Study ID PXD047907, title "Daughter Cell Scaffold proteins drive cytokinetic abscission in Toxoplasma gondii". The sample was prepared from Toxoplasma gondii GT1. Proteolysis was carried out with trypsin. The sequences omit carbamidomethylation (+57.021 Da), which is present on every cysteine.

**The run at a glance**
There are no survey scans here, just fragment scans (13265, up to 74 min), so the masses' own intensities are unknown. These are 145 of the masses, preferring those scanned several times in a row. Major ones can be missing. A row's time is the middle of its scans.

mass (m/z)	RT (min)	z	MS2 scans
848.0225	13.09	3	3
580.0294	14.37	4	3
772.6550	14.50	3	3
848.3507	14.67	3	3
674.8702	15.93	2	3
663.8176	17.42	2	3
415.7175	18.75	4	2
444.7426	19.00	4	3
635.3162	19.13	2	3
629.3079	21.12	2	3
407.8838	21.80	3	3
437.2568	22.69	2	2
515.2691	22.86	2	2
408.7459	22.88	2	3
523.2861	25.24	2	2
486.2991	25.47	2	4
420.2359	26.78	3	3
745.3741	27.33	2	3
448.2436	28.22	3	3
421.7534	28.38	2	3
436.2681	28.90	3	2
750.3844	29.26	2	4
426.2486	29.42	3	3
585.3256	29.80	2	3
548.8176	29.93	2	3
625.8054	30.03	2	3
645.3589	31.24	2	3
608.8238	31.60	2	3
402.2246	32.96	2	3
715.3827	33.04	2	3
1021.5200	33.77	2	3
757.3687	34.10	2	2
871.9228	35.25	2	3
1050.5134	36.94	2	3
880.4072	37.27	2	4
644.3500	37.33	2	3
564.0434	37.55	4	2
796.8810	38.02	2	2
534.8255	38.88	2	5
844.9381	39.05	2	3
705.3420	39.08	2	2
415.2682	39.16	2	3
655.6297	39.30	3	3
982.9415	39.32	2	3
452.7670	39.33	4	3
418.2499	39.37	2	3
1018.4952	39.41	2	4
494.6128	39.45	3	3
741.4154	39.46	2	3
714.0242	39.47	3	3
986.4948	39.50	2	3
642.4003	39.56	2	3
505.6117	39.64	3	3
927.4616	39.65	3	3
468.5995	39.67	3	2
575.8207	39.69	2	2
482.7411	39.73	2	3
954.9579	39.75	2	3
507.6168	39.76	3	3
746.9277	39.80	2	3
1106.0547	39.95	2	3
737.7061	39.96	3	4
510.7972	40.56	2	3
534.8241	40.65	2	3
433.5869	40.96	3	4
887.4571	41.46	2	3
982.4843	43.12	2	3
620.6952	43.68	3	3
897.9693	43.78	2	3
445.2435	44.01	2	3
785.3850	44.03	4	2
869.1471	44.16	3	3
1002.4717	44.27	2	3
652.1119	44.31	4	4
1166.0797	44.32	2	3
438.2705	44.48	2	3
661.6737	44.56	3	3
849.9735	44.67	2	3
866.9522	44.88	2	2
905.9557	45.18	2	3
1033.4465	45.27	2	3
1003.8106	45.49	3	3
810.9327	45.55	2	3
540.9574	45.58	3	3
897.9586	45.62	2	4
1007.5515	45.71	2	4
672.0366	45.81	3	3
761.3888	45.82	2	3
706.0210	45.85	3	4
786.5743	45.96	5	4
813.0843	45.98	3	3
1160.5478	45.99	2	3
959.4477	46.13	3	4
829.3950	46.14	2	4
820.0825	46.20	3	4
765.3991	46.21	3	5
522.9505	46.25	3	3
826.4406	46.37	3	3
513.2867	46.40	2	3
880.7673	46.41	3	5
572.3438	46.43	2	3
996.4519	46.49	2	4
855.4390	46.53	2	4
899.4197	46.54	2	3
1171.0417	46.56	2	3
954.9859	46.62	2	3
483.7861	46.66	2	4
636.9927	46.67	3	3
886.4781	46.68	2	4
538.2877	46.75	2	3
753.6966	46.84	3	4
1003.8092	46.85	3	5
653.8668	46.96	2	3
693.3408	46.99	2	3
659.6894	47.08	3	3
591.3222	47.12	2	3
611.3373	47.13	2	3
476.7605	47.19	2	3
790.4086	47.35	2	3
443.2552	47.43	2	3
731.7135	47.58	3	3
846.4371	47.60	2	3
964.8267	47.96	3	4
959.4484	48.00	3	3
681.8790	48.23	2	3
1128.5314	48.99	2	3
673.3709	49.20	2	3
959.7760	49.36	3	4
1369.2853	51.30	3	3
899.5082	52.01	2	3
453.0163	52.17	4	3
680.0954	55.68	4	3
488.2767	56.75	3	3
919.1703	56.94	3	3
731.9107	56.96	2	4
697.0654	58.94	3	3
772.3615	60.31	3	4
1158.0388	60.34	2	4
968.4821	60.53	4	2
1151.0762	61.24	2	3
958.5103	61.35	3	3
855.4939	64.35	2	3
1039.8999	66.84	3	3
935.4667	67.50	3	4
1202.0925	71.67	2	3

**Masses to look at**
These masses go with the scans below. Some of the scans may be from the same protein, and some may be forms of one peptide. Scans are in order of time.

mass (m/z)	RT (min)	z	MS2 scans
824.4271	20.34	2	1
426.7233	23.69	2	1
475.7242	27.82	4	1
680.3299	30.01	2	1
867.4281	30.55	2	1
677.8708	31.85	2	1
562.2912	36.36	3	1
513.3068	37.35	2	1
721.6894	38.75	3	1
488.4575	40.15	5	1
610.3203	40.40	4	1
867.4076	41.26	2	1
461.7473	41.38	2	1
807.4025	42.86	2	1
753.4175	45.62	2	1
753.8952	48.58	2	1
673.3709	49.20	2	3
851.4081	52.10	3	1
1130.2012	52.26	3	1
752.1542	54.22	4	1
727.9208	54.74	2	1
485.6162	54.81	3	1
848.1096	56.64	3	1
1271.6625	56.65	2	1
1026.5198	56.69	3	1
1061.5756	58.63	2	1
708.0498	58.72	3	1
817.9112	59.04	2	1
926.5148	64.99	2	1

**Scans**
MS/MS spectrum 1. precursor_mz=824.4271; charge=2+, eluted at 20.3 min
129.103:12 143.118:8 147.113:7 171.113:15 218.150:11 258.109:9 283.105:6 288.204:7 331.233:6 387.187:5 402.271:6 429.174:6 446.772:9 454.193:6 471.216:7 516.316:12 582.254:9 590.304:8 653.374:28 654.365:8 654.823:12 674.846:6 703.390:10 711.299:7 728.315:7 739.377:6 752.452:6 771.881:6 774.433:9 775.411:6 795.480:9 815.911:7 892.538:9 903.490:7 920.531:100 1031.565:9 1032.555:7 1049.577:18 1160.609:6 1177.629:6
Peak annotations: 129.103 is y(1)-H2O+, 143.118 is a(2)+, 147.113 is y(1)+, 171.113 is b(2)+, 218.150 is y(2)+, 258.109 is int QE, 331.233 is y(3)+, 402.271 is y(4)+, 429.174 is int EGNQ, 454.193 is b(5)-NH3+, 471.216 is b(5)+, 516.316 is y(5)+, 582.254 is b(6)-NH3+, 590.304 is int PAVHNA, 653.374 is y(6)+, 674.846 is y(13)++, 711.299 is b(7)-NH3+, 728.315 is b(7)+, 739.377 is y(14)++, 752.452 is y(7)+, 815.911 is precursor-NH3++, 903.490 is y(9)-NH3+, 920.531 is y(9)+, 1031.565 is y(10)-H2O+, 1032.555 is y(10)-NH3+, 1049.577 is y(10)+, 1160.609 is y(11)-NH3+, 1177.629 is y(11)+
Candidate: VAEGNQEPAVHNALAK 99%

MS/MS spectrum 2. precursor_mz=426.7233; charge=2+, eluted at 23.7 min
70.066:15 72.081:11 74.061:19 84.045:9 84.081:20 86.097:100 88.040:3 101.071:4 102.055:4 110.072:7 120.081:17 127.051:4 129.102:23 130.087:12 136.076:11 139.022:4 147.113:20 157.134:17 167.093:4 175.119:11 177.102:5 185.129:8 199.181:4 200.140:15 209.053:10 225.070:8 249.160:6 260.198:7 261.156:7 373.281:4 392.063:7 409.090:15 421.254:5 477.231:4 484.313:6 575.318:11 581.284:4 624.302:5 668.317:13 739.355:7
Peak annotations: 72.081 is immonium V, 86.097 is immonium L/I, 120.081 is immonium F, 157.134 is a(2)+, 175.119 is y(1)+, 185.129 is b(2)+, 421.254 is y(3)+, 581.284 is y(4)+, 668.317 is y(5)+, 739.355 is y(6)+
Candidate: LASCFVR 99%

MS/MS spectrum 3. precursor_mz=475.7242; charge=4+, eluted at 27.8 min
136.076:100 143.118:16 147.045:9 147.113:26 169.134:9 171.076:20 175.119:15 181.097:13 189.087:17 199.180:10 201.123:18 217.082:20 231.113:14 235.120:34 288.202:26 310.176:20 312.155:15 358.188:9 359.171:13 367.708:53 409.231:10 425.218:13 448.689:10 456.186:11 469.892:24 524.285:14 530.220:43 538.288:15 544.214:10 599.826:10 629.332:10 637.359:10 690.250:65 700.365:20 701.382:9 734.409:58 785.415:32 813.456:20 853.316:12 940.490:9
Peak annotations: 136.076 is immonium Y, 147.113 is y(1)+, 310.176 is y(2)+, 524.285 is y(9)++, 530.220 is int EERD, 544.214 is b(8)++, 629.332 is y(5)+, 700.365 is y(6)+, 813.456 is y(7)+, 853.316 is b(6)+
Candidate: YCEERDPHLAFTAYK 90%

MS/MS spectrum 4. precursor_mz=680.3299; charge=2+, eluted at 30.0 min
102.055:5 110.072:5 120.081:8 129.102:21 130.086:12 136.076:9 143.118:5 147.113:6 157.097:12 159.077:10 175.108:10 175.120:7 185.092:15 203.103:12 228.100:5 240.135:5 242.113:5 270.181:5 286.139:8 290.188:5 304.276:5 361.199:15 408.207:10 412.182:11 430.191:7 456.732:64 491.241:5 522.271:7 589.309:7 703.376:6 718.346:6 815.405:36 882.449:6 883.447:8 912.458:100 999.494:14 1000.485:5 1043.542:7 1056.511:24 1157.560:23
Peak annotations: 102.055 is immonium E, 159.077 is int TG, 175.108 is a(2)+, 175.120 is y(1)+, 185.092 is b(2)-H2O+, 203.103 is b(2)+, 242.113 is int GSP, 286.139 is b(3)-H2O+, 361.199 is y(2)+, 408.207 is y(6)++, 430.191 is b(5)-H2O+, 456.732 is y(7)++, 491.241 is y(8)-H2O++, 589.309 is y(4)+, 718.346 is y(5)+, 815.405 is y(6)+, 912.458 is y(7)+, 999.494 is y(8)+, 1056.511 is y(9)+, 1157.560 is y(10)+
Candidate: TTTGSPPEVEWR 99%

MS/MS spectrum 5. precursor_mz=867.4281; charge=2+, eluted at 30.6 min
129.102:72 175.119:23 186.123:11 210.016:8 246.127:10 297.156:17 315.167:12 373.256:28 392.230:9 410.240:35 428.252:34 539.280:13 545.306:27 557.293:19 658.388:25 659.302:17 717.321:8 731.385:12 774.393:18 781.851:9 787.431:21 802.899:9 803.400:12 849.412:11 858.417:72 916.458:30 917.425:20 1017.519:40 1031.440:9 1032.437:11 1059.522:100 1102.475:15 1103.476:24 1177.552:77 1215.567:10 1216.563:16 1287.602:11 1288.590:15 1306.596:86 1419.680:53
Peak annotations: 175.119 is y(1)+, 186.123 is int GK, 297.156 is b(3)-H2O+, 315.167 is b(3)+, 373.256 is y(3)+, 410.240 is b(4)-H2O+, 428.252 is b(4)+, 539.280 is b(5)-H2O+, 545.306 is y(5)+, 557.293 is b(5)+, 658.388 is y(6)+, 717.321 is b(6)+, 774.393 is y(13)++, 787.431 is y(7)+, 802.899 is y(14)++, 803.400 is y(14)++ M+1, 858.417 is precursor-H2O++, 1017.519 is y(9)+, 1177.552 is y(10)+, 1288.590 is y(11)-H2O+, 1306.596 is y(11)+, 1419.680 is y(12)+
Candidate: EGKLECTEELGDVVR 99%

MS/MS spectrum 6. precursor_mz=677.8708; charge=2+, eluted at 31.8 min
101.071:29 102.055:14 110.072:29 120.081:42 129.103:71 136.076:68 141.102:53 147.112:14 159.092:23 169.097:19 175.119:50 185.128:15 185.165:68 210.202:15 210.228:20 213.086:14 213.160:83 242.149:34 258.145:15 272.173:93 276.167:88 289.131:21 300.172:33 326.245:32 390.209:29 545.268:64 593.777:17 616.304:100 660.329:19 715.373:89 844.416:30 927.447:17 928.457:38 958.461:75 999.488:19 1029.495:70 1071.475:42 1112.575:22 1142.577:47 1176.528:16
Peak annotations: 102.055 is immonium E, 175.119 is y(1)+, 185.128 is int LA, 185.165 is a(2)+, 213.086 is int PD, 213.160 is b(2)+, 276.167 is y(2)+, 326.245 is b(3)+, 545.268 is y(5)+, 616.304 is y(6)+, 715.373 is y(7)+, 844.416 is y(8)+, 958.461 is y(9)+, 1029.495 is y(10)+, 1142.577 is y(11)+
Candidate: LVLANEVAGPDTR 99%

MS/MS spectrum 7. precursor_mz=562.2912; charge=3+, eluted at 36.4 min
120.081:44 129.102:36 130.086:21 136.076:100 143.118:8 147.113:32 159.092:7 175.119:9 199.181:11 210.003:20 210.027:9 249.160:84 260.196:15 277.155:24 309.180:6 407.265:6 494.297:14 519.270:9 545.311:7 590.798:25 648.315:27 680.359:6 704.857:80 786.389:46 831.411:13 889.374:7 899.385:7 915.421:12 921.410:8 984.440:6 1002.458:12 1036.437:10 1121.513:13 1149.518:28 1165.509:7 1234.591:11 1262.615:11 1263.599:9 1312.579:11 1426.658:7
Peak annotations: 120.081 is immonium F, 129.102 is y(1)-H2O+, 130.086 is y(1)-NH3+, 136.076 is immonium Y, 147.113 is y(1)+, 249.160 is a(2)+, 260.196 is y(2)+, 277.155 is b(2)+, 407.265 is y(3)+, 494.297 is y(4)+, 590.798 is y(10)++, 648.315 is y(11)++, 704.857 is y(12)++, 786.389 is y(13)++
Candidate: IYIDTNRDAESFLK 99%

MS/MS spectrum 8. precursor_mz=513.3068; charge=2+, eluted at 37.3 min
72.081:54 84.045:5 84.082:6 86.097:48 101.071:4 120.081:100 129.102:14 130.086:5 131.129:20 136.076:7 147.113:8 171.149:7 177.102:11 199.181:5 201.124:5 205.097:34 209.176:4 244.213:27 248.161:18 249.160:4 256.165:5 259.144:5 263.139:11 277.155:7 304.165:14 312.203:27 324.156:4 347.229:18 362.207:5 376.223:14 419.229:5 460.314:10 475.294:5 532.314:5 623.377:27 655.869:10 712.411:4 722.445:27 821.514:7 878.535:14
Peak annotations: 72.081 is immonium V, 84.082 is immonium K-NH3, 86.097 is immonium L/I, 120.081 is immonium F, 129.102 is y(1)-H2O+, 130.086 is y(1)-NH3+, 136.076 is immonium Y, 147.113 is y(1)+, 177.102 is a(2)+, 201.124 is int VT, 205.097 is b(2)+, 248.161 is y(2)+, 249.160 is int YI-CO, 256.165 is int GVV, 263.139 is int VY, 277.155 is int YI, 304.165 is b(3)+, 347.229 is y(3)+, 362.207 is int VVY, 376.223 is int VYI, 419.229 is int GVVY, 460.314 is y(4)+, 475.294 is int VVYI, 623.377 is y(5)+, 722.445 is y(6)+, 821.514 is y(7)+, 878.535 is y(8)+
Candidate: FGVVYIVTK 99%

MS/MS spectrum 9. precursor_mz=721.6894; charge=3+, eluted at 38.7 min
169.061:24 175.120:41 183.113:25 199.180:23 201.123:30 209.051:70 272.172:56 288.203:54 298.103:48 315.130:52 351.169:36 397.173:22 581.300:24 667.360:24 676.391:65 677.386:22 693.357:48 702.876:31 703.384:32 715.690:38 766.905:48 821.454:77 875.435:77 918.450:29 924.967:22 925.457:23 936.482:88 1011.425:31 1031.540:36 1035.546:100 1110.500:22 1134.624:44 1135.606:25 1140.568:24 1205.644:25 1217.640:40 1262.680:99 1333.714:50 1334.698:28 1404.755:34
Peak annotations: 169.061 is b(2)-NH3+, 175.120 is y(1)+, 288.203 is y(2)+, 298.103 is b(3)-NH3+, 315.130 is b(3)+, 397.173 is b(4)-NH3+, 667.360 is y(12)++, 693.357 is y(5)+, 702.876 is y(13)++, 703.384 is y(13)++ M+1, 715.690 is precursor-H2O+++, 766.905 is y(15)++, 821.454 is y(6)+, 875.435 is y(17)++, 924.967 is y(18)++, 936.482 is y(7)+, 1011.425 is b(12)-H2O+, 1035.546 is y(8)+, 1110.500 is b(13)-H2O+, 1134.624 is y(9)+, 1205.644 is y(10)+, 1262.680 is y(11)+, 1333.714 is y(12)+, 1404.755 is y(13)+
Candidate: QGEVGCGAAAGAVVDKFEEIR 99%

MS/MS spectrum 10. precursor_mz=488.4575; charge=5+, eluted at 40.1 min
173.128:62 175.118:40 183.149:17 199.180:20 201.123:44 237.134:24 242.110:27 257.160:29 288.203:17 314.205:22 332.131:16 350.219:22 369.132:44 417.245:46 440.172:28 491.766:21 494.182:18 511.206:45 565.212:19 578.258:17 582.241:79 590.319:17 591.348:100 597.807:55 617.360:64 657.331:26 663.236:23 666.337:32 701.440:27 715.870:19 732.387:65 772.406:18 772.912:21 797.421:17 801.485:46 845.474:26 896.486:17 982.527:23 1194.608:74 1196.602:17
Peak annotations: 173.128 is int LS-CO, 175.118 is y(1)+, 201.123 is int LS, 237.134 is int VH, 314.205 is int LSL, 350.219 is int IVH, 369.132 is b(3)+, 417.245 is y(3)+, 440.172 is b(4)+, 491.766 is y(8)++, 511.206 is b(5)+, 578.258 is int PDHLD, 582.241 is b(6)+, 597.807 is y(10)++, 617.360 is y(5)+, 657.331 is y(11)-H2O++, 666.337 is y(11)++, 715.870 is y(12)++, 732.387 is y(6)+, 772.406 is y(13)++, 772.912 is y(13)++ M+1, 845.474 is y(7)+, 982.527 is y(8)+, 1194.608 is y(10)+
Candidate: CAHAAALSLIVHPDHLDSLIER 99%

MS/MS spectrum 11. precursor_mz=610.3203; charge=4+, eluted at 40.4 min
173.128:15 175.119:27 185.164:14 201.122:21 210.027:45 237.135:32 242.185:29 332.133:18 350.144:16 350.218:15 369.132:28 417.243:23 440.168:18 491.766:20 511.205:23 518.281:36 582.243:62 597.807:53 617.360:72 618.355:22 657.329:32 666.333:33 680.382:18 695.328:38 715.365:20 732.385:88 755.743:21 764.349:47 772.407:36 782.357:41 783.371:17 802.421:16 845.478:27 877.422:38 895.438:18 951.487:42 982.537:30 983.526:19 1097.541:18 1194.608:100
Same neutral mass as scan 10, in a different charge state and at about the same time. Recurring here: that scan's y(6)+, y(7)+, y(8)+, y(8)++, y(10)+, y(10)++, y(11)++ and y(13)++.
Peak annotations: 173.128 is int LS-CO, 175.119 is y(1)+, 201.122 is int LS, 237.135 is int VH, 350.144 is int HPD, 350.218 is int IVH, 369.132 is b(3)+, 417.243 is y(3)+, 440.168 is b(4)+, 491.766 is y(8)++, 511.205 is b(5)+, 582.243 is b(6)+, 597.807 is y(10)++, 617.360 is y(5)+, 657.329 is y(11)-H2O++, 666.333 is y(11)++, 695.328 is b(7)+, 715.365 is y(6)-NH3+, 732.385 is y(6)+, 764.349 is b(8)-H2O+, 772.407 is y(13)++, 782.357 is b(8)+, 845.478 is y(7)+, 877.422 is b(9)-H2O+, 895.438 is b(9)+, 982.537 is y(8)+, 1097.541 is y(9)+, 1194.608 is y(10)+
Candidate: CAHAAALSLIVHPDHLDSLIER 99%

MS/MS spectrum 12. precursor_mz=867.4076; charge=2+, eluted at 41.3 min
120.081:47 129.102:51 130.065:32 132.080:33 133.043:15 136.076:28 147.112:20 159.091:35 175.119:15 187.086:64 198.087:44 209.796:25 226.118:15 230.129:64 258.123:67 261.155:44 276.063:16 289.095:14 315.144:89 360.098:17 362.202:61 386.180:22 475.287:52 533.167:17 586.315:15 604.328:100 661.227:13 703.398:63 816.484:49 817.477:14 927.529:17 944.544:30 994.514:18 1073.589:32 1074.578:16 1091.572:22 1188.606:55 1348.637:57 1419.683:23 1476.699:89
Peak annotations: 129.102 is y(1)-H2O+, 133.043 is immonium C(cam), 147.112 is y(1)+, 159.091 is immonium W, 230.129 is a(2)+, 258.123 is b(2)+, 261.155 is y(2)+, 276.063 is int CD, 289.095 is int GAC, 315.144 is b(3)+, 362.202 is y(3)+, 386.180 is b(4)+, 475.287 is y(4)+, 533.167 is int CDEQ, 586.315 is y(5)-H2O+, 604.328 is y(5)+, 703.398 is y(6)+, 816.484 is y(7)+, 944.544 is y(8)+, 1073.589 is y(9)+, 1188.606 is y(10)+, 1348.637 is y(11)+, 1419.683 is y(12)+, 1476.699 is y(13)+
Candidate: AWGACDEQLVELTNK 99%

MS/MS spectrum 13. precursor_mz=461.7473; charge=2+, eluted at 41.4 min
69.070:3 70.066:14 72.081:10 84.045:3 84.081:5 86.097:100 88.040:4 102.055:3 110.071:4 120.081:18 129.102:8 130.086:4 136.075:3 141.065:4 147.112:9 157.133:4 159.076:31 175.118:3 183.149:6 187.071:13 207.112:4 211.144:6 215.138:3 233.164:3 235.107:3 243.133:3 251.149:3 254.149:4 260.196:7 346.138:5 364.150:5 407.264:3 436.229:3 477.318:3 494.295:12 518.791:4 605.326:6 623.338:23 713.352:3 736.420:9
Peak annotations: 84.045 is immonium E-H2O, 84.081 is immonium K-NH3, 86.097 is immonium L/I, 88.040 is a(1)+, 102.055 is immonium E, 120.081 is immonium F, 129.102 is y(1)-H2O+, 130.086 is y(1)-NH3+, 147.112 is y(1)+, 159.076 is a(2)+, 187.071 is b(2)+, 207.112 is int SF-CO, 215.138 is int IE-CO, 235.107 is int SF, 243.133 is int IE, 260.196 is y(2)+, 346.138 is int ESF-H2O, 364.150 is int ESF, 407.264 is y(3)+, 494.295 is y(4)+, 605.326 is y(5)-H2O+, 623.338 is y(5)+, 736.420 is y(6)+
Candidate: DAIESFLK 99%

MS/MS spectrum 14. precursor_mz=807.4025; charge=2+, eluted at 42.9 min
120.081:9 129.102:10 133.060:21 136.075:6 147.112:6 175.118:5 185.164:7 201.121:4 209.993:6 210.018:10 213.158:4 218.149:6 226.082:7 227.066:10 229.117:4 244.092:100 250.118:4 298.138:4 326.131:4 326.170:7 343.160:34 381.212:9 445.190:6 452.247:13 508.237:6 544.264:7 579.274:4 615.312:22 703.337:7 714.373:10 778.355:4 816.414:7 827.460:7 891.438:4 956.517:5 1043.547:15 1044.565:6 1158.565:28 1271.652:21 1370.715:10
Peak annotations: 129.102 is y(1)-H2O+, 136.075 is immonium Y, 147.112 is y(1)+, 185.164 is int VI-CO, 201.121 is y(2)-NH3+, 213.158 is int VI, 218.149 is y(2)+, 226.082 is b(2)-H2O+, 227.066 is b(2)-NH3+, 229.117 is int ID, 244.092 is b(2)+, 326.131 is b(3)-NH3+, 343.160 is b(3)+, 381.212 is y(3)+, 445.190 is int IDSE, 452.247 is y(4)+, 615.312 is y(5)+, 714.373 is y(6)+, 827.460 is y(7)+, 1043.547 is y(9)+, 1158.565 is y(10)+, 1271.652 is y(11)+, 1370.715 is y(12)+
Candidate: DQVIDSELVYAYAK 99%

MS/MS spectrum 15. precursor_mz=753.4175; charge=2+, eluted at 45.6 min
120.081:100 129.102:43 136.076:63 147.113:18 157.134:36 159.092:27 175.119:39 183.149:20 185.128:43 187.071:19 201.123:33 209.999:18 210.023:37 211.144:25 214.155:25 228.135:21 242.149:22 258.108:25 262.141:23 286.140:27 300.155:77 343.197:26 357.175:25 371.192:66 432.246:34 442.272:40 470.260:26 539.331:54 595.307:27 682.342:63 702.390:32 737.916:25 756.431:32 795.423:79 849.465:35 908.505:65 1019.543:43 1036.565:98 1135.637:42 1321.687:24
Peak annotations: 129.102 is y(1)-H2O+, 136.076 is immonium Y, 147.113 is y(1)+, 157.134 is a(2)+, 185.128 is b(2)+, 187.071 is int AD, 201.123 is int IS, 214.155 is int QI-CO, 228.135 is int VQ, 242.149 is int QI, 258.108 is int ADA, 262.141 is y(2)+, 286.140 is int DAV, 300.155 is b(3)+, 343.197 is y(3)-H2O+, 357.175 is int ADAV, 371.192 is b(4)+, 432.246 is y(4)+, 470.260 is b(5)+, 595.307 is y(5)+, 682.342 is y(6)+, 795.423 is y(7)+, 908.505 is y(8)+, 1019.543 is y(9)-NH3+, 1036.565 is y(9)+, 1135.637 is y(10)+, 1321.687 is y(12)+
Candidate: LADAVQIISYAVDK 99%

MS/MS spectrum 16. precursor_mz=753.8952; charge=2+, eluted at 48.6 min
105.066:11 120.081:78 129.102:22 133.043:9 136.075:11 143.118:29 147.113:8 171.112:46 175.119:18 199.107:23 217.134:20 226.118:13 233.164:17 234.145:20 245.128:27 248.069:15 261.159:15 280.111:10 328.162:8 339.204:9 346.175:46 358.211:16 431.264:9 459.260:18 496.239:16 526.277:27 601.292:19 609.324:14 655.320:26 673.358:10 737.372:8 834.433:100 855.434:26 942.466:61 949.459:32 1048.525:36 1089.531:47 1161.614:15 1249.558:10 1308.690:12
Peak annotations: 120.081 is immonium F, 129.102 is y(1)-H2O+, 147.113 is y(1)+, 171.112 is a(2)+, 199.107 is b(2)+, 217.134 is int PF-CO, 226.118 is int PQ, 233.164 is int FL-CO, 234.145 is y(2)+, 245.128 is int PF, 261.159 is int FL, 328.162 is b(3)-H2O+, 339.204 is int PQL, 346.175 is b(3)+, 358.211 is int PFL, 431.264 is a(4)+, 459.260 is b(4)+, 496.239 is y(4)+, 609.324 is y(5)+, 673.358 is b(6)+, 834.433 is y(7)+, 949.459 is y(8)+, 1048.525 is y(9)+, 1161.614 is y(10)+, 1308.690 is y(11)+
Candidate: TPFLVDPQLFDSK 99%

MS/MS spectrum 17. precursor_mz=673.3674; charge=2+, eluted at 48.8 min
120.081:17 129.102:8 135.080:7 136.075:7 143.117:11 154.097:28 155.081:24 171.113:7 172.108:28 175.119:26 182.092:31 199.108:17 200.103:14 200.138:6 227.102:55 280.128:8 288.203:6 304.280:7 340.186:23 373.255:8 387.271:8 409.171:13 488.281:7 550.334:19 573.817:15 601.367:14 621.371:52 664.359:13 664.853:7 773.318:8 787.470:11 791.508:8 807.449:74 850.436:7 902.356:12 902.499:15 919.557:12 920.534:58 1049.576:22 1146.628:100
Peak annotations: 136.075 is immonium Y, 172.108 is a(2)+, 175.119 is y(1)+, 182.092 is b(2)-H2O+, 199.108 is int PE-CO, 200.103 is b(2)+, 227.102 is int PE, 280.128 is b(3)-NH3+, 288.203 is y(2)+, 340.186 is int PEL, 387.271 is y(3)+, 409.171 is b(4)-NH3+, 550.334 is y(4)+, 573.817 is y(9)++, 621.371 is y(5)+, 664.359 is precursor-H2O++, 664.853 is precursor-NH3++, 807.449 is y(6)+, 920.534 is y(7)+, 1049.576 is y(8)+, 1146.628 is y(9)+
Candidate: QAPELWAYVLR 99%

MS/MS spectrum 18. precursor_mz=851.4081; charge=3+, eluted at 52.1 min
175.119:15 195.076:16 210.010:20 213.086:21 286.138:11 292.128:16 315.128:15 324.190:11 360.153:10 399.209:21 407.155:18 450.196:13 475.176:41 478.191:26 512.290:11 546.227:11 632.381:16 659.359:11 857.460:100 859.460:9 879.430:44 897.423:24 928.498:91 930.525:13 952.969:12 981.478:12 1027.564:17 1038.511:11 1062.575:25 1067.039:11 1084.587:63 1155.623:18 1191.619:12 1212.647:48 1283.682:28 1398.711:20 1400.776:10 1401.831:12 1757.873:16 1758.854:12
Peak annotations: 175.119 is y(1)+, 213.086 is int PD, 292.128 is int AYG, 315.128 is int DAGA, 360.153 is int FPD, 399.209 is y(3)+, 407.155 is b(4)+, 450.196 is a(5)+, 478.191 is b(5)+, 512.290 is y(4)+, 659.359 is y(5)+, 857.460 is y(7)+, 879.430 is y(17)++, 928.498 is y(8)+, 952.969 is y(18)++, 981.478 is y(19)++, 1027.564 is y(9)+, 1084.587 is y(10)+, 1155.623 is y(11)+, 1212.647 is y(12)+, 1283.682 is y(13)+, 1398.711 is y(14)+
Candidate: DAYGALGFPDFDAGAGVAPTFISHR 99%

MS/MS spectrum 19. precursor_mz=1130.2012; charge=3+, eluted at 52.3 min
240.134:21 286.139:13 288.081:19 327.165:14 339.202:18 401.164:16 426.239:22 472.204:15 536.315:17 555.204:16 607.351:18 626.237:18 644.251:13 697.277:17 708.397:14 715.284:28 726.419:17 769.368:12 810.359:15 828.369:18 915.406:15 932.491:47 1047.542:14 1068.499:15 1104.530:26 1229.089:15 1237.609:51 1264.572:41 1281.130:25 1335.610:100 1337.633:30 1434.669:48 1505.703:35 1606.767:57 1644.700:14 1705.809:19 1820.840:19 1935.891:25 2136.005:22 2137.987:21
Peak annotations: 240.134 is int PAA, 286.139 is int DLG, 288.081 is b(3)+, 327.165 is int SPAA, 339.202 is int PAAV, 401.164 is b(4)+, 536.315 is y(4)+, 555.204 is b(6)-H2O+, 607.351 is y(5)+, 626.237 is b(7)-H2O+, 644.251 is b(7)+, 697.277 is b(8)-H2O+, 708.397 is y(6)+, 715.284 is b(8)+, 810.359 is b(9)-H2O+, 828.369 is b(9)+, 915.406 is b(10)+, 932.491 is y(8)+, 1047.542 is y(9)+, 1068.499 is y(20)++, 1104.530 is y(10)+, 1229.089 is y(24)-NH3++, 1237.609 is y(24)++, 1264.572 is y(11)+, 1281.130 is y(25)++, 1335.610 is y(12)+, 1337.633 is y(26)++, 1434.669 is y(13)+, 1505.703 is y(14)+, 1606.767 is y(15)+, 1705.809 is y(16)+, 1820.840 is y(17)+, 1935.891 is y(18)+, 2136.005 is y(20)+
Candidate: GDDLGDAALSPAAVSIDDVTAVACGDSHTAFLTR 99%

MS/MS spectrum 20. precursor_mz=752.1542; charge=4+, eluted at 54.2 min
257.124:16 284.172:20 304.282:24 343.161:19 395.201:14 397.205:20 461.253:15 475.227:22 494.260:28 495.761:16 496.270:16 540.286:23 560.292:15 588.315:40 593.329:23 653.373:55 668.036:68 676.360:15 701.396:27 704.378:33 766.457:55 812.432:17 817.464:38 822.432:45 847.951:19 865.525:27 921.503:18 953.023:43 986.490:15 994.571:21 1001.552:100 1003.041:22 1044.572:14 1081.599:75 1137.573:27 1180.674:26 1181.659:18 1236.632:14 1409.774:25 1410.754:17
Peak annotations: 257.124 is int QQ, 284.172 is y(2)+, 395.201 is y(3)-NH3+, 397.205 is int PLAD, 475.227 is b(4)+, 494.260 is int PPLAD, 540.286 is y(4)+, 588.315 is b(5)+, 593.329 is int PPLADV, 653.373 is y(5)+, 668.036 is y(18)+++, 701.396 is b(6)+, 766.457 is y(6)+, 812.432 is y(14)++, 847.951 is y(15)++, 865.525 is y(7)+, 953.023 is y(17)++, 986.490 is b(9)-H2O+, 994.571 is y(8)+, 1001.552 is y(18)++, 1081.599 is y(9)+, 1180.674 is y(10)+, 1409.774 is y(12)+
Candidate: FAQQLLSSEPPLADVTQVSEVLLQQHK 99%

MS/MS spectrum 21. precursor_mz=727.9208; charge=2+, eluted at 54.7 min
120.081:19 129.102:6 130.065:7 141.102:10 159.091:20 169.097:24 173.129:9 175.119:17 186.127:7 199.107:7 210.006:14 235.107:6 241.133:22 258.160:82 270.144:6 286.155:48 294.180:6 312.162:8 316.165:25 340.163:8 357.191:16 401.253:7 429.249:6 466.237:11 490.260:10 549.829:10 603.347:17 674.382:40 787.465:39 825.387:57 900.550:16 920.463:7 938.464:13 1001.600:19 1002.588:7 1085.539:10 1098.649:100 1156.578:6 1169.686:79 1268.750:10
Peak annotations: 141.102 is int AP-CO, 159.091 is immonium W, 169.097 is int AP, 175.119 is y(1)+, 199.107 is int PT, 258.160 is a(2)+, 270.144 is int APT, 286.155 is b(2)+, 357.191 is b(3)+, 490.260 is y(4)+, 549.829 is y(10)++, 603.347 is y(5)+, 674.382 is y(6)+, 787.465 is y(7)+, 900.550 is y(8)+, 1001.600 is y(9)+, 1098.649 is y(10)+, 1169.686 is y(11)+, 1268.750 is y(12)+
Candidate: WVAPTLLALVTDR 99%
Further peaks fit a co-eluting peptide: SLPAFLPFDFGSR, charge 2, m/z 727.38; its peaks: 466.237 is y(4)+, 825.387 is y(7)+, 1085.539 is y(9)+, 1156.578 is y(10)+

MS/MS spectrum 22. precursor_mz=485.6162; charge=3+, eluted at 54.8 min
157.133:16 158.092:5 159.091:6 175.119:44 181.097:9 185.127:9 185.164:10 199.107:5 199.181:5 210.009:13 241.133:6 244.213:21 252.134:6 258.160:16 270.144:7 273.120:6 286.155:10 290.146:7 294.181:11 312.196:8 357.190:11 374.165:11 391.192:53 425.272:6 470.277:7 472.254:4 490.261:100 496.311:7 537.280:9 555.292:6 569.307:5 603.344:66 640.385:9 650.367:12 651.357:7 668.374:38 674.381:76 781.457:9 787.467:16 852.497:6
The same neutral mass as scan 21, at another charge and at about the same time. Recurring here: scan 21's b(2)+, b(3)+, y(1)+, y(4)+, y(5)+, y(6)+ and y(7)+.
Peak annotations: 157.133 is int LA-CO, 158.092 is y(1)-NH3+, 159.091 is immonium W, 175.119 is y(1)+, 181.097 is int PT-H2O, 185.127 is int LA, 199.107 is int PT, 252.134 is int APT-H2O, 258.160 is a(2)+, 270.144 is int APT, 273.120 is y(2)-NH3+, 286.155 is b(2)+, 290.146 is y(2)+, 357.190 is b(3)+, 374.165 is y(3)-NH3+, 391.192 is y(3)+, 425.272 is int PTLL, 472.254 is y(4)-H2O+, 490.261 is y(4)+, 496.311 is int PTLLA, 537.280 is b(5)-H2O+, 555.292 is b(5)+, 603.344 is y(5)+, 640.385 is a(6)+, 650.367 is b(6)-H2O+, 668.374 is b(6)+, 674.381 is y(6)+, 781.457 is b(7)+, 787.467 is y(7)+, 852.497 is b(8)+
Candidate: WVAPTLLALVTDR 99%

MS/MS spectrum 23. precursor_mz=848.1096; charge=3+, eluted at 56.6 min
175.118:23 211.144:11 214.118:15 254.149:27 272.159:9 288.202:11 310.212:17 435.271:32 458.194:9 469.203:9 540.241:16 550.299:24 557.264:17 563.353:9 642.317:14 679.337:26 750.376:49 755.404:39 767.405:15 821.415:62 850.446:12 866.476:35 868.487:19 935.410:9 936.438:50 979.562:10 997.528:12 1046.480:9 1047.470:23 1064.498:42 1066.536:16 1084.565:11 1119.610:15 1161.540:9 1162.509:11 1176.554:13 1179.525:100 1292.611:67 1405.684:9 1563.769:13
Peak annotations: 175.118 is y(1)+, 211.144 is int PL, 214.118 is b(2)+, 254.149 is int IGT-H2O, 272.159 is int IGT, 288.202 is y(2)+, 310.212 is int PLV, 435.271 is y(3)+, 469.203 is b(5)-NH3+, 540.241 is b(6)-NH3+, 550.299 is y(4)+, 557.264 is b(6)+, 679.337 is y(5)+, 750.376 is y(6)+, 767.405 is b(8)+, 821.415 is y(7)+, 866.476 is b(9)+, 936.438 is y(8)+, 979.562 is b(10)+, 1046.480 is y(9)-H2O+, 1047.470 is y(9)-NH3+, 1064.498 is y(9)+, 1119.610 is b(12)-H2O+, 1162.509 is y(10)-NH3+, 1179.525 is y(10)+, 1292.611 is y(11)+, 1405.684 is y(12)+, 1563.769 is y(14)+
Candidate: VNSANAPLVIGTLIDQDAAEDFIR 99%

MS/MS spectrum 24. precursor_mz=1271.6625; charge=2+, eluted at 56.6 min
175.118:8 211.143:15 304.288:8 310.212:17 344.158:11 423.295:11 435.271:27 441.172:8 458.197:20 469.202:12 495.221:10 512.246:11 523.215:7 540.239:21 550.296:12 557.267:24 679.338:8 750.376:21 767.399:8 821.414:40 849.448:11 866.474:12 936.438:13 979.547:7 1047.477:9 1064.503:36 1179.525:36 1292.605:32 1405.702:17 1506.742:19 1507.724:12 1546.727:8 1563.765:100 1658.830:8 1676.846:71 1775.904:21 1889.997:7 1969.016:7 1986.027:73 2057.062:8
Same neutral mass as scan 23, in a different charge state and at about the same time. Shared peaks include scan 23's y(6)+, y(7)+, y(8)+, y(9)+, y(10)+, y(11)+, y(12)+ and y(14)+.
Peak annotations: 175.118 is y(1)+, 211.143 is int PL, 310.212 is int PLV, 344.158 is int SANA, 423.295 is int PLVI, 435.271 is y(3)+, 469.202 is b(5)-NH3+, 540.239 is b(6)-NH3+, 550.296 is y(4)+, 557.267 is b(6)+, 679.338 is y(5)+, 750.376 is y(6)+, 767.399 is b(8)+, 821.414 is y(7)+, 849.448 is b(9)-NH3+, 866.474 is b(9)+, 936.438 is y(8)+, 979.547 is b(10)+, 1047.477 is y(9)-NH3+, 1064.503 is y(9)+, 1179.525 is y(10)+, 1292.605 is y(11)+, 1405.702 is y(12)+, 1506.742 is y(13)+, 1546.727 is y(14)-NH3+, 1563.765 is y(14)+, 1658.830 is y(15)-H2O+, 1676.846 is y(15)+, 1775.904 is y(16)+, 1969.016 is y(18)-NH3+, 1986.027 is y(18)+, 2057.062 is y(19)+
Candidate: VNSANAPLVIGTLIDQDAAEDFIR 99%

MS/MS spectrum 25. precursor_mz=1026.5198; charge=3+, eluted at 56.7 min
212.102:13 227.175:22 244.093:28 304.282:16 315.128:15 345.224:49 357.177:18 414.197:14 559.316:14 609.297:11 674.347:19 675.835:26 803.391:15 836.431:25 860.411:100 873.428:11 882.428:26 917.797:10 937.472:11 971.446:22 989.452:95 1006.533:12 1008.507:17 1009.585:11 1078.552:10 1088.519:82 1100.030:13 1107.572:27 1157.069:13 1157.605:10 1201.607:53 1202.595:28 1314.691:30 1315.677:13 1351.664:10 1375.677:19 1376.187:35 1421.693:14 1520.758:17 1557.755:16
Peak annotations: 227.175 is int LL, 244.093 is int NE, 315.128 is int NEA, 345.224 is y(3)+, 357.177 is int NEL, 414.197 is int AVNE, 559.316 is y(5)+, 609.297 is b(5)+, 674.347 is y(6)+, 675.835 is b(12)++, 803.391 is y(7)+, 836.431 is b(7)+, 860.411 is y(8)+, 873.428 is b(16)-H2O++, 882.428 is b(16)++, 937.472 is b(8)+, 971.446 is y(9)-H2O+, 989.452 is y(9)+, 1008.507 is b(9)+, 1088.519 is y(10)+, 1107.572 is b(10)+, 1201.607 is y(11)+, 1202.595 is b(22)++, 1314.691 is y(12)+, 1351.664 is y(25)-NH3++, 1421.693 is b(13)+, 1520.758 is b(14)+, 1557.755 is y(14)+
Candidate: ETQHLNITAVNEAVNELLVEGEDVDGLR 99%

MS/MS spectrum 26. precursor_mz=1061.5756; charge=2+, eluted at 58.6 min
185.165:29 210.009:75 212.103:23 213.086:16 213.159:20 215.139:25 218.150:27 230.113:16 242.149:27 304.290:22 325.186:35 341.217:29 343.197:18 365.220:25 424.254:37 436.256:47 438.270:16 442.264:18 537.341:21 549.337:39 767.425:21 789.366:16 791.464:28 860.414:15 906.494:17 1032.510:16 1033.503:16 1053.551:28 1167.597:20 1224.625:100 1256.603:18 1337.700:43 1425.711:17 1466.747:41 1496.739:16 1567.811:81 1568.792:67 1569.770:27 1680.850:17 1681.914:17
Peak annotations: 185.165 is a(2)+, 212.103 is int QT-H2O, 213.159 is b(2)+, 215.139 is int TL, 218.150 is y(2)+, 230.113 is int QT, 242.149 is int LQ, 325.186 is int LQT-H2O, 341.217 is b(3)+, 343.197 is int LQT, 365.220 is y(3)+, 424.254 is b(4)-H2O+, 436.256 is y(4)+, 442.264 is b(4)+, 537.341 is b(5)-H2O+, 549.337 is y(5)+, 767.425 is b(7)-H2O+, 791.464 is y(7)+, 906.494 is y(8)+, 1053.551 is y(9)+, 1167.597 is y(10)+, 1224.625 is y(11)+, 1337.700 is y(12)+, 1466.747 is y(13)+, 1567.811 is y(14)+
Candidate: VLQTLTELGNFDEIIAFAK 99%

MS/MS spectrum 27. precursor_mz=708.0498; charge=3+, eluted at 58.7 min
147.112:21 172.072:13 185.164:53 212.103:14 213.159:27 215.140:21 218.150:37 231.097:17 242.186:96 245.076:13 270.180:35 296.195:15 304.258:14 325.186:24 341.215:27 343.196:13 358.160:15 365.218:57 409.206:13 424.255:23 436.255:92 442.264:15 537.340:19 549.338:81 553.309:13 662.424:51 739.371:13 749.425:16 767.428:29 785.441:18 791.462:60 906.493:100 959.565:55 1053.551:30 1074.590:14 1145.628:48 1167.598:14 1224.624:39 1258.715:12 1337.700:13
The same neutral mass as scan 26, at another charge and at about the same time. Recurring here: scan 26's y(4)+, y(5)+, y(7)+, y(8)+, y(9)+, y(10)+, y(11)+ and y(12)+.
Peak annotations: 147.112 is y(1)+, 172.072 is int GN, 185.164 is a(2)+, 213.159 is b(2)+, 215.140 is int TL, 218.150 is y(2)+, 231.097 is int TE, 245.076 is int DE, 325.186 is int LQT-H2O, 341.215 is b(3)+, 343.196 is int LQT, 358.160 is int DEI, 365.218 is y(3)+, 424.255 is b(4)-H2O+, 436.255 is y(4)+, 442.264 is b(4)+, 537.340 is b(5)-H2O+, 549.338 is y(5)+, 662.424 is y(6)+, 767.428 is b(7)-H2O+, 785.441 is b(7)+, 791.462 is y(7)+, 906.493 is y(8)+, 1053.551 is y(9)+, 1167.598 is y(10)+, 1224.624 is y(11)+, 1337.700 is y(12)+
Candidate: VLQTLTELGNFDEIIAFAK 99%

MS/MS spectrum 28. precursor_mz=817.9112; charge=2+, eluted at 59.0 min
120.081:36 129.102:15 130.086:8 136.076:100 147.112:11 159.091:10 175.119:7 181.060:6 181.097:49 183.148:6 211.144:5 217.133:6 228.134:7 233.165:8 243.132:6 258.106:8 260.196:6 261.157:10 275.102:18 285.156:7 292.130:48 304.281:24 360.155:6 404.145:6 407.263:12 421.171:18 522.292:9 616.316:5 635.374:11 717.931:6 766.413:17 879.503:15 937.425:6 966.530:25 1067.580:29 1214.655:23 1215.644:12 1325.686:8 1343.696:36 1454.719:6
Peak annotations: 120.081 is immonium F, 129.102 is y(1)-H2O+, 130.086 is y(1)-NH3+, 136.076 is immonium Y, 147.112 is y(1)+, 233.165 is int FL-CO, 258.106 is int QE, 260.196 is y(2)+, 261.157 is int FL, 275.102 is b(2)-NH3+, 292.130 is b(2)+, 404.145 is b(3)-NH3+, 407.263 is y(3)+, 421.171 is b(3)+, 522.292 is y(4)+, 635.374 is y(5)+, 766.413 is y(6)+, 879.503 is y(7)+, 966.530 is y(8)+, 1067.580 is y(9)+, 1214.655 is y(10)+, 1325.686 is y(11)-H2O+, 1343.696 is y(11)+, 1454.719 is y(12)-NH3+
Candidate: YQEFTSLMLDFLK 99%

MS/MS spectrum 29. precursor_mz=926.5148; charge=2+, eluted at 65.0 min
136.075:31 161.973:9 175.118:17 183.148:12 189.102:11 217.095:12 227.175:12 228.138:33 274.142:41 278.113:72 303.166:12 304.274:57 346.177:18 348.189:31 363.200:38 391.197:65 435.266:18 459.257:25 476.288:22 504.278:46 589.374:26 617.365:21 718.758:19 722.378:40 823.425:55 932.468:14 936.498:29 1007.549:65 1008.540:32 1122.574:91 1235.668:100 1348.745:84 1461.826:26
Peak annotations: 136.075 is immonium Y, 175.118 is y(1)+, 227.175 is int LI, 278.113 is b(3)+, 363.200 is a(4)+, 391.197 is b(4)+, 435.266 is y(3)+, 476.288 is a(5)+, 504.278 is b(5)+, 617.365 is b(6)+, 722.378 is y(6)+, 823.425 is y(7)+, 936.498 is y(8)+, 1007.549 is y(9)+, 1122.574 is y(10)+, 1235.668 is y(11)+, 1348.745 is y(12)+, 1461.826 is y(13)+
Candidate: GGYLILLDALTGTELFR 99%

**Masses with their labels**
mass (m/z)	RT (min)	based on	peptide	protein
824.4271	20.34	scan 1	VAEGNQEPAVHNALAK	Clathrin heavy chain (A0A125YSB0)
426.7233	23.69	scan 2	LASCFVR	Clathrin heavy chain (A0A125YSB0)
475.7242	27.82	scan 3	YCEERDPHLAFTAYK	Clathrin heavy chain (A0A125YSB0)
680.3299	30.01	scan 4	TTTGSPPEVEWR	Regulator of chromosome condensation RCC1 (S7UNK6)
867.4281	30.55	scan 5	EGKLECTEELGDVVR	Clathrin heavy chain (A0A125YSB0)
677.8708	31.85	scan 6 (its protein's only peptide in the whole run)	LVLANEVAGPDTR	Uncharacterized protein (S7W6U2) (rests on one peptide)
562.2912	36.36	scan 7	IYIDTNRDAESFLK	Clathrin heavy chain (A0A125YSB0)
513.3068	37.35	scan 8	FGVVYIVTK	Clathrin heavy chain (A0A125YSB0)
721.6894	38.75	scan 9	QGEVGCGAAAGAVVDKFEEIR	Regulator of chromosome condensation RCC1 (S7UNK6)
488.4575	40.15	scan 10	CAHAAALSLIVHPDHLDSLIER	Clathrin heavy chain (A0A125YSB0)
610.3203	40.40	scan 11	CAHAAALSLIVHPDHLDSLIER	Clathrin heavy chain (A0A125YSB0)
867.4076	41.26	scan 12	AWGACDEQLVELTNK	Clathrin heavy chain (A0A125YSB0)
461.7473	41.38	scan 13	DAIESFLK	Clathrin heavy chain (A0A125YSB0)
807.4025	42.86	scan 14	DQVIDSELVYAYAK	Clathrin heavy chain (A0A125YSB0)
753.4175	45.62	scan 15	LADAVQIISYAVDK	Clathrin heavy chain (A0A125YSB0)
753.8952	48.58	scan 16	TPFLVDPQLFDSK	Regulator of chromosome condensation RCC1 (S7UNK6)
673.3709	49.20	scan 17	QAPELWAYVLR	Clathrin heavy chain (A0A125YSB0)
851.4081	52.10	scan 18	DAYGALGFPDFDAGAGVAPTFISHR	Regulator of chromosome condensation RCC1 (S7UNK6)
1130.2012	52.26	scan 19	GDDLGDAALSPAAVSIDDVTAVACGDSHTAFLTR	Regulator of chromosome condensation RCC1 (S7UNK6)
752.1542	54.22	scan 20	FAQQLLSSEPPLADVTQVSEVLLQQHK	Clathrin heavy chain (A0A125YSB0)
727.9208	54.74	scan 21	WVAPTLLALVTDR	Clathrin heavy chain (A0A125YSB0)
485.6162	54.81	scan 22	WVAPTLLALVTDR	Clathrin heavy chain (A0A125YSB0)
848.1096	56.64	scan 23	VNSANAPLVIGTLIDQDAAEDFIR	Clathrin heavy chain (A0A125YSB0)
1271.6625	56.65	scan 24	VNSANAPLVIGTLIDQDAAEDFIR	Clathrin heavy chain (A0A125YSB0)
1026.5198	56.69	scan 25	ETQHLNITAVNEAVNELLVEGEDVDGLR	Clathrin heavy chain (A0A125YSB0)
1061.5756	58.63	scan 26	VLQTLTELGNFDEIIAFAK	Clathrin heavy chain (A0A125YSB0)
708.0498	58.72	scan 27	VLQTLTELGNFDEIIAFAK	Clathrin heavy chain (A0A125YSB0)
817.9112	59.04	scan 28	YQEFTSLMLDFLK	Clathrin heavy chain (A0A125YSB0)
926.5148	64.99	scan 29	GGYLILLDALTGTELFR	Clathrin heavy chain (A0A125YSB0)

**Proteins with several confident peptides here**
- Scans 1, 2, 3, 5, 7, 8, 10, 11, 12, 13, 14, 15, 17, 20, 21, 22, 23, 24, 25, 26, 27, 28 and 29: 19 peptides of Clathrin heavy chain (TGGT1_290950, A0A125YSB0). These scans cover residues 130-142, 169-182, 296-321, 484-498, 518-536, 562-601, 837-860, 896-925, 938-952, 954-968, 983-993, 1160-1167, 1205-1218, 1266-1272, 1307-1328 and 1492-1519 of its 1731 residues.
- Scans 4, 9, 16, 18 and 19: 5 peptides of Regulator of chromosome condensation RCC1 (TGGT1_213900, S7UNK6). These scans cover residues 90-101, 419-452, 464-488, 646-666 and 766-778 of its 1155 residues.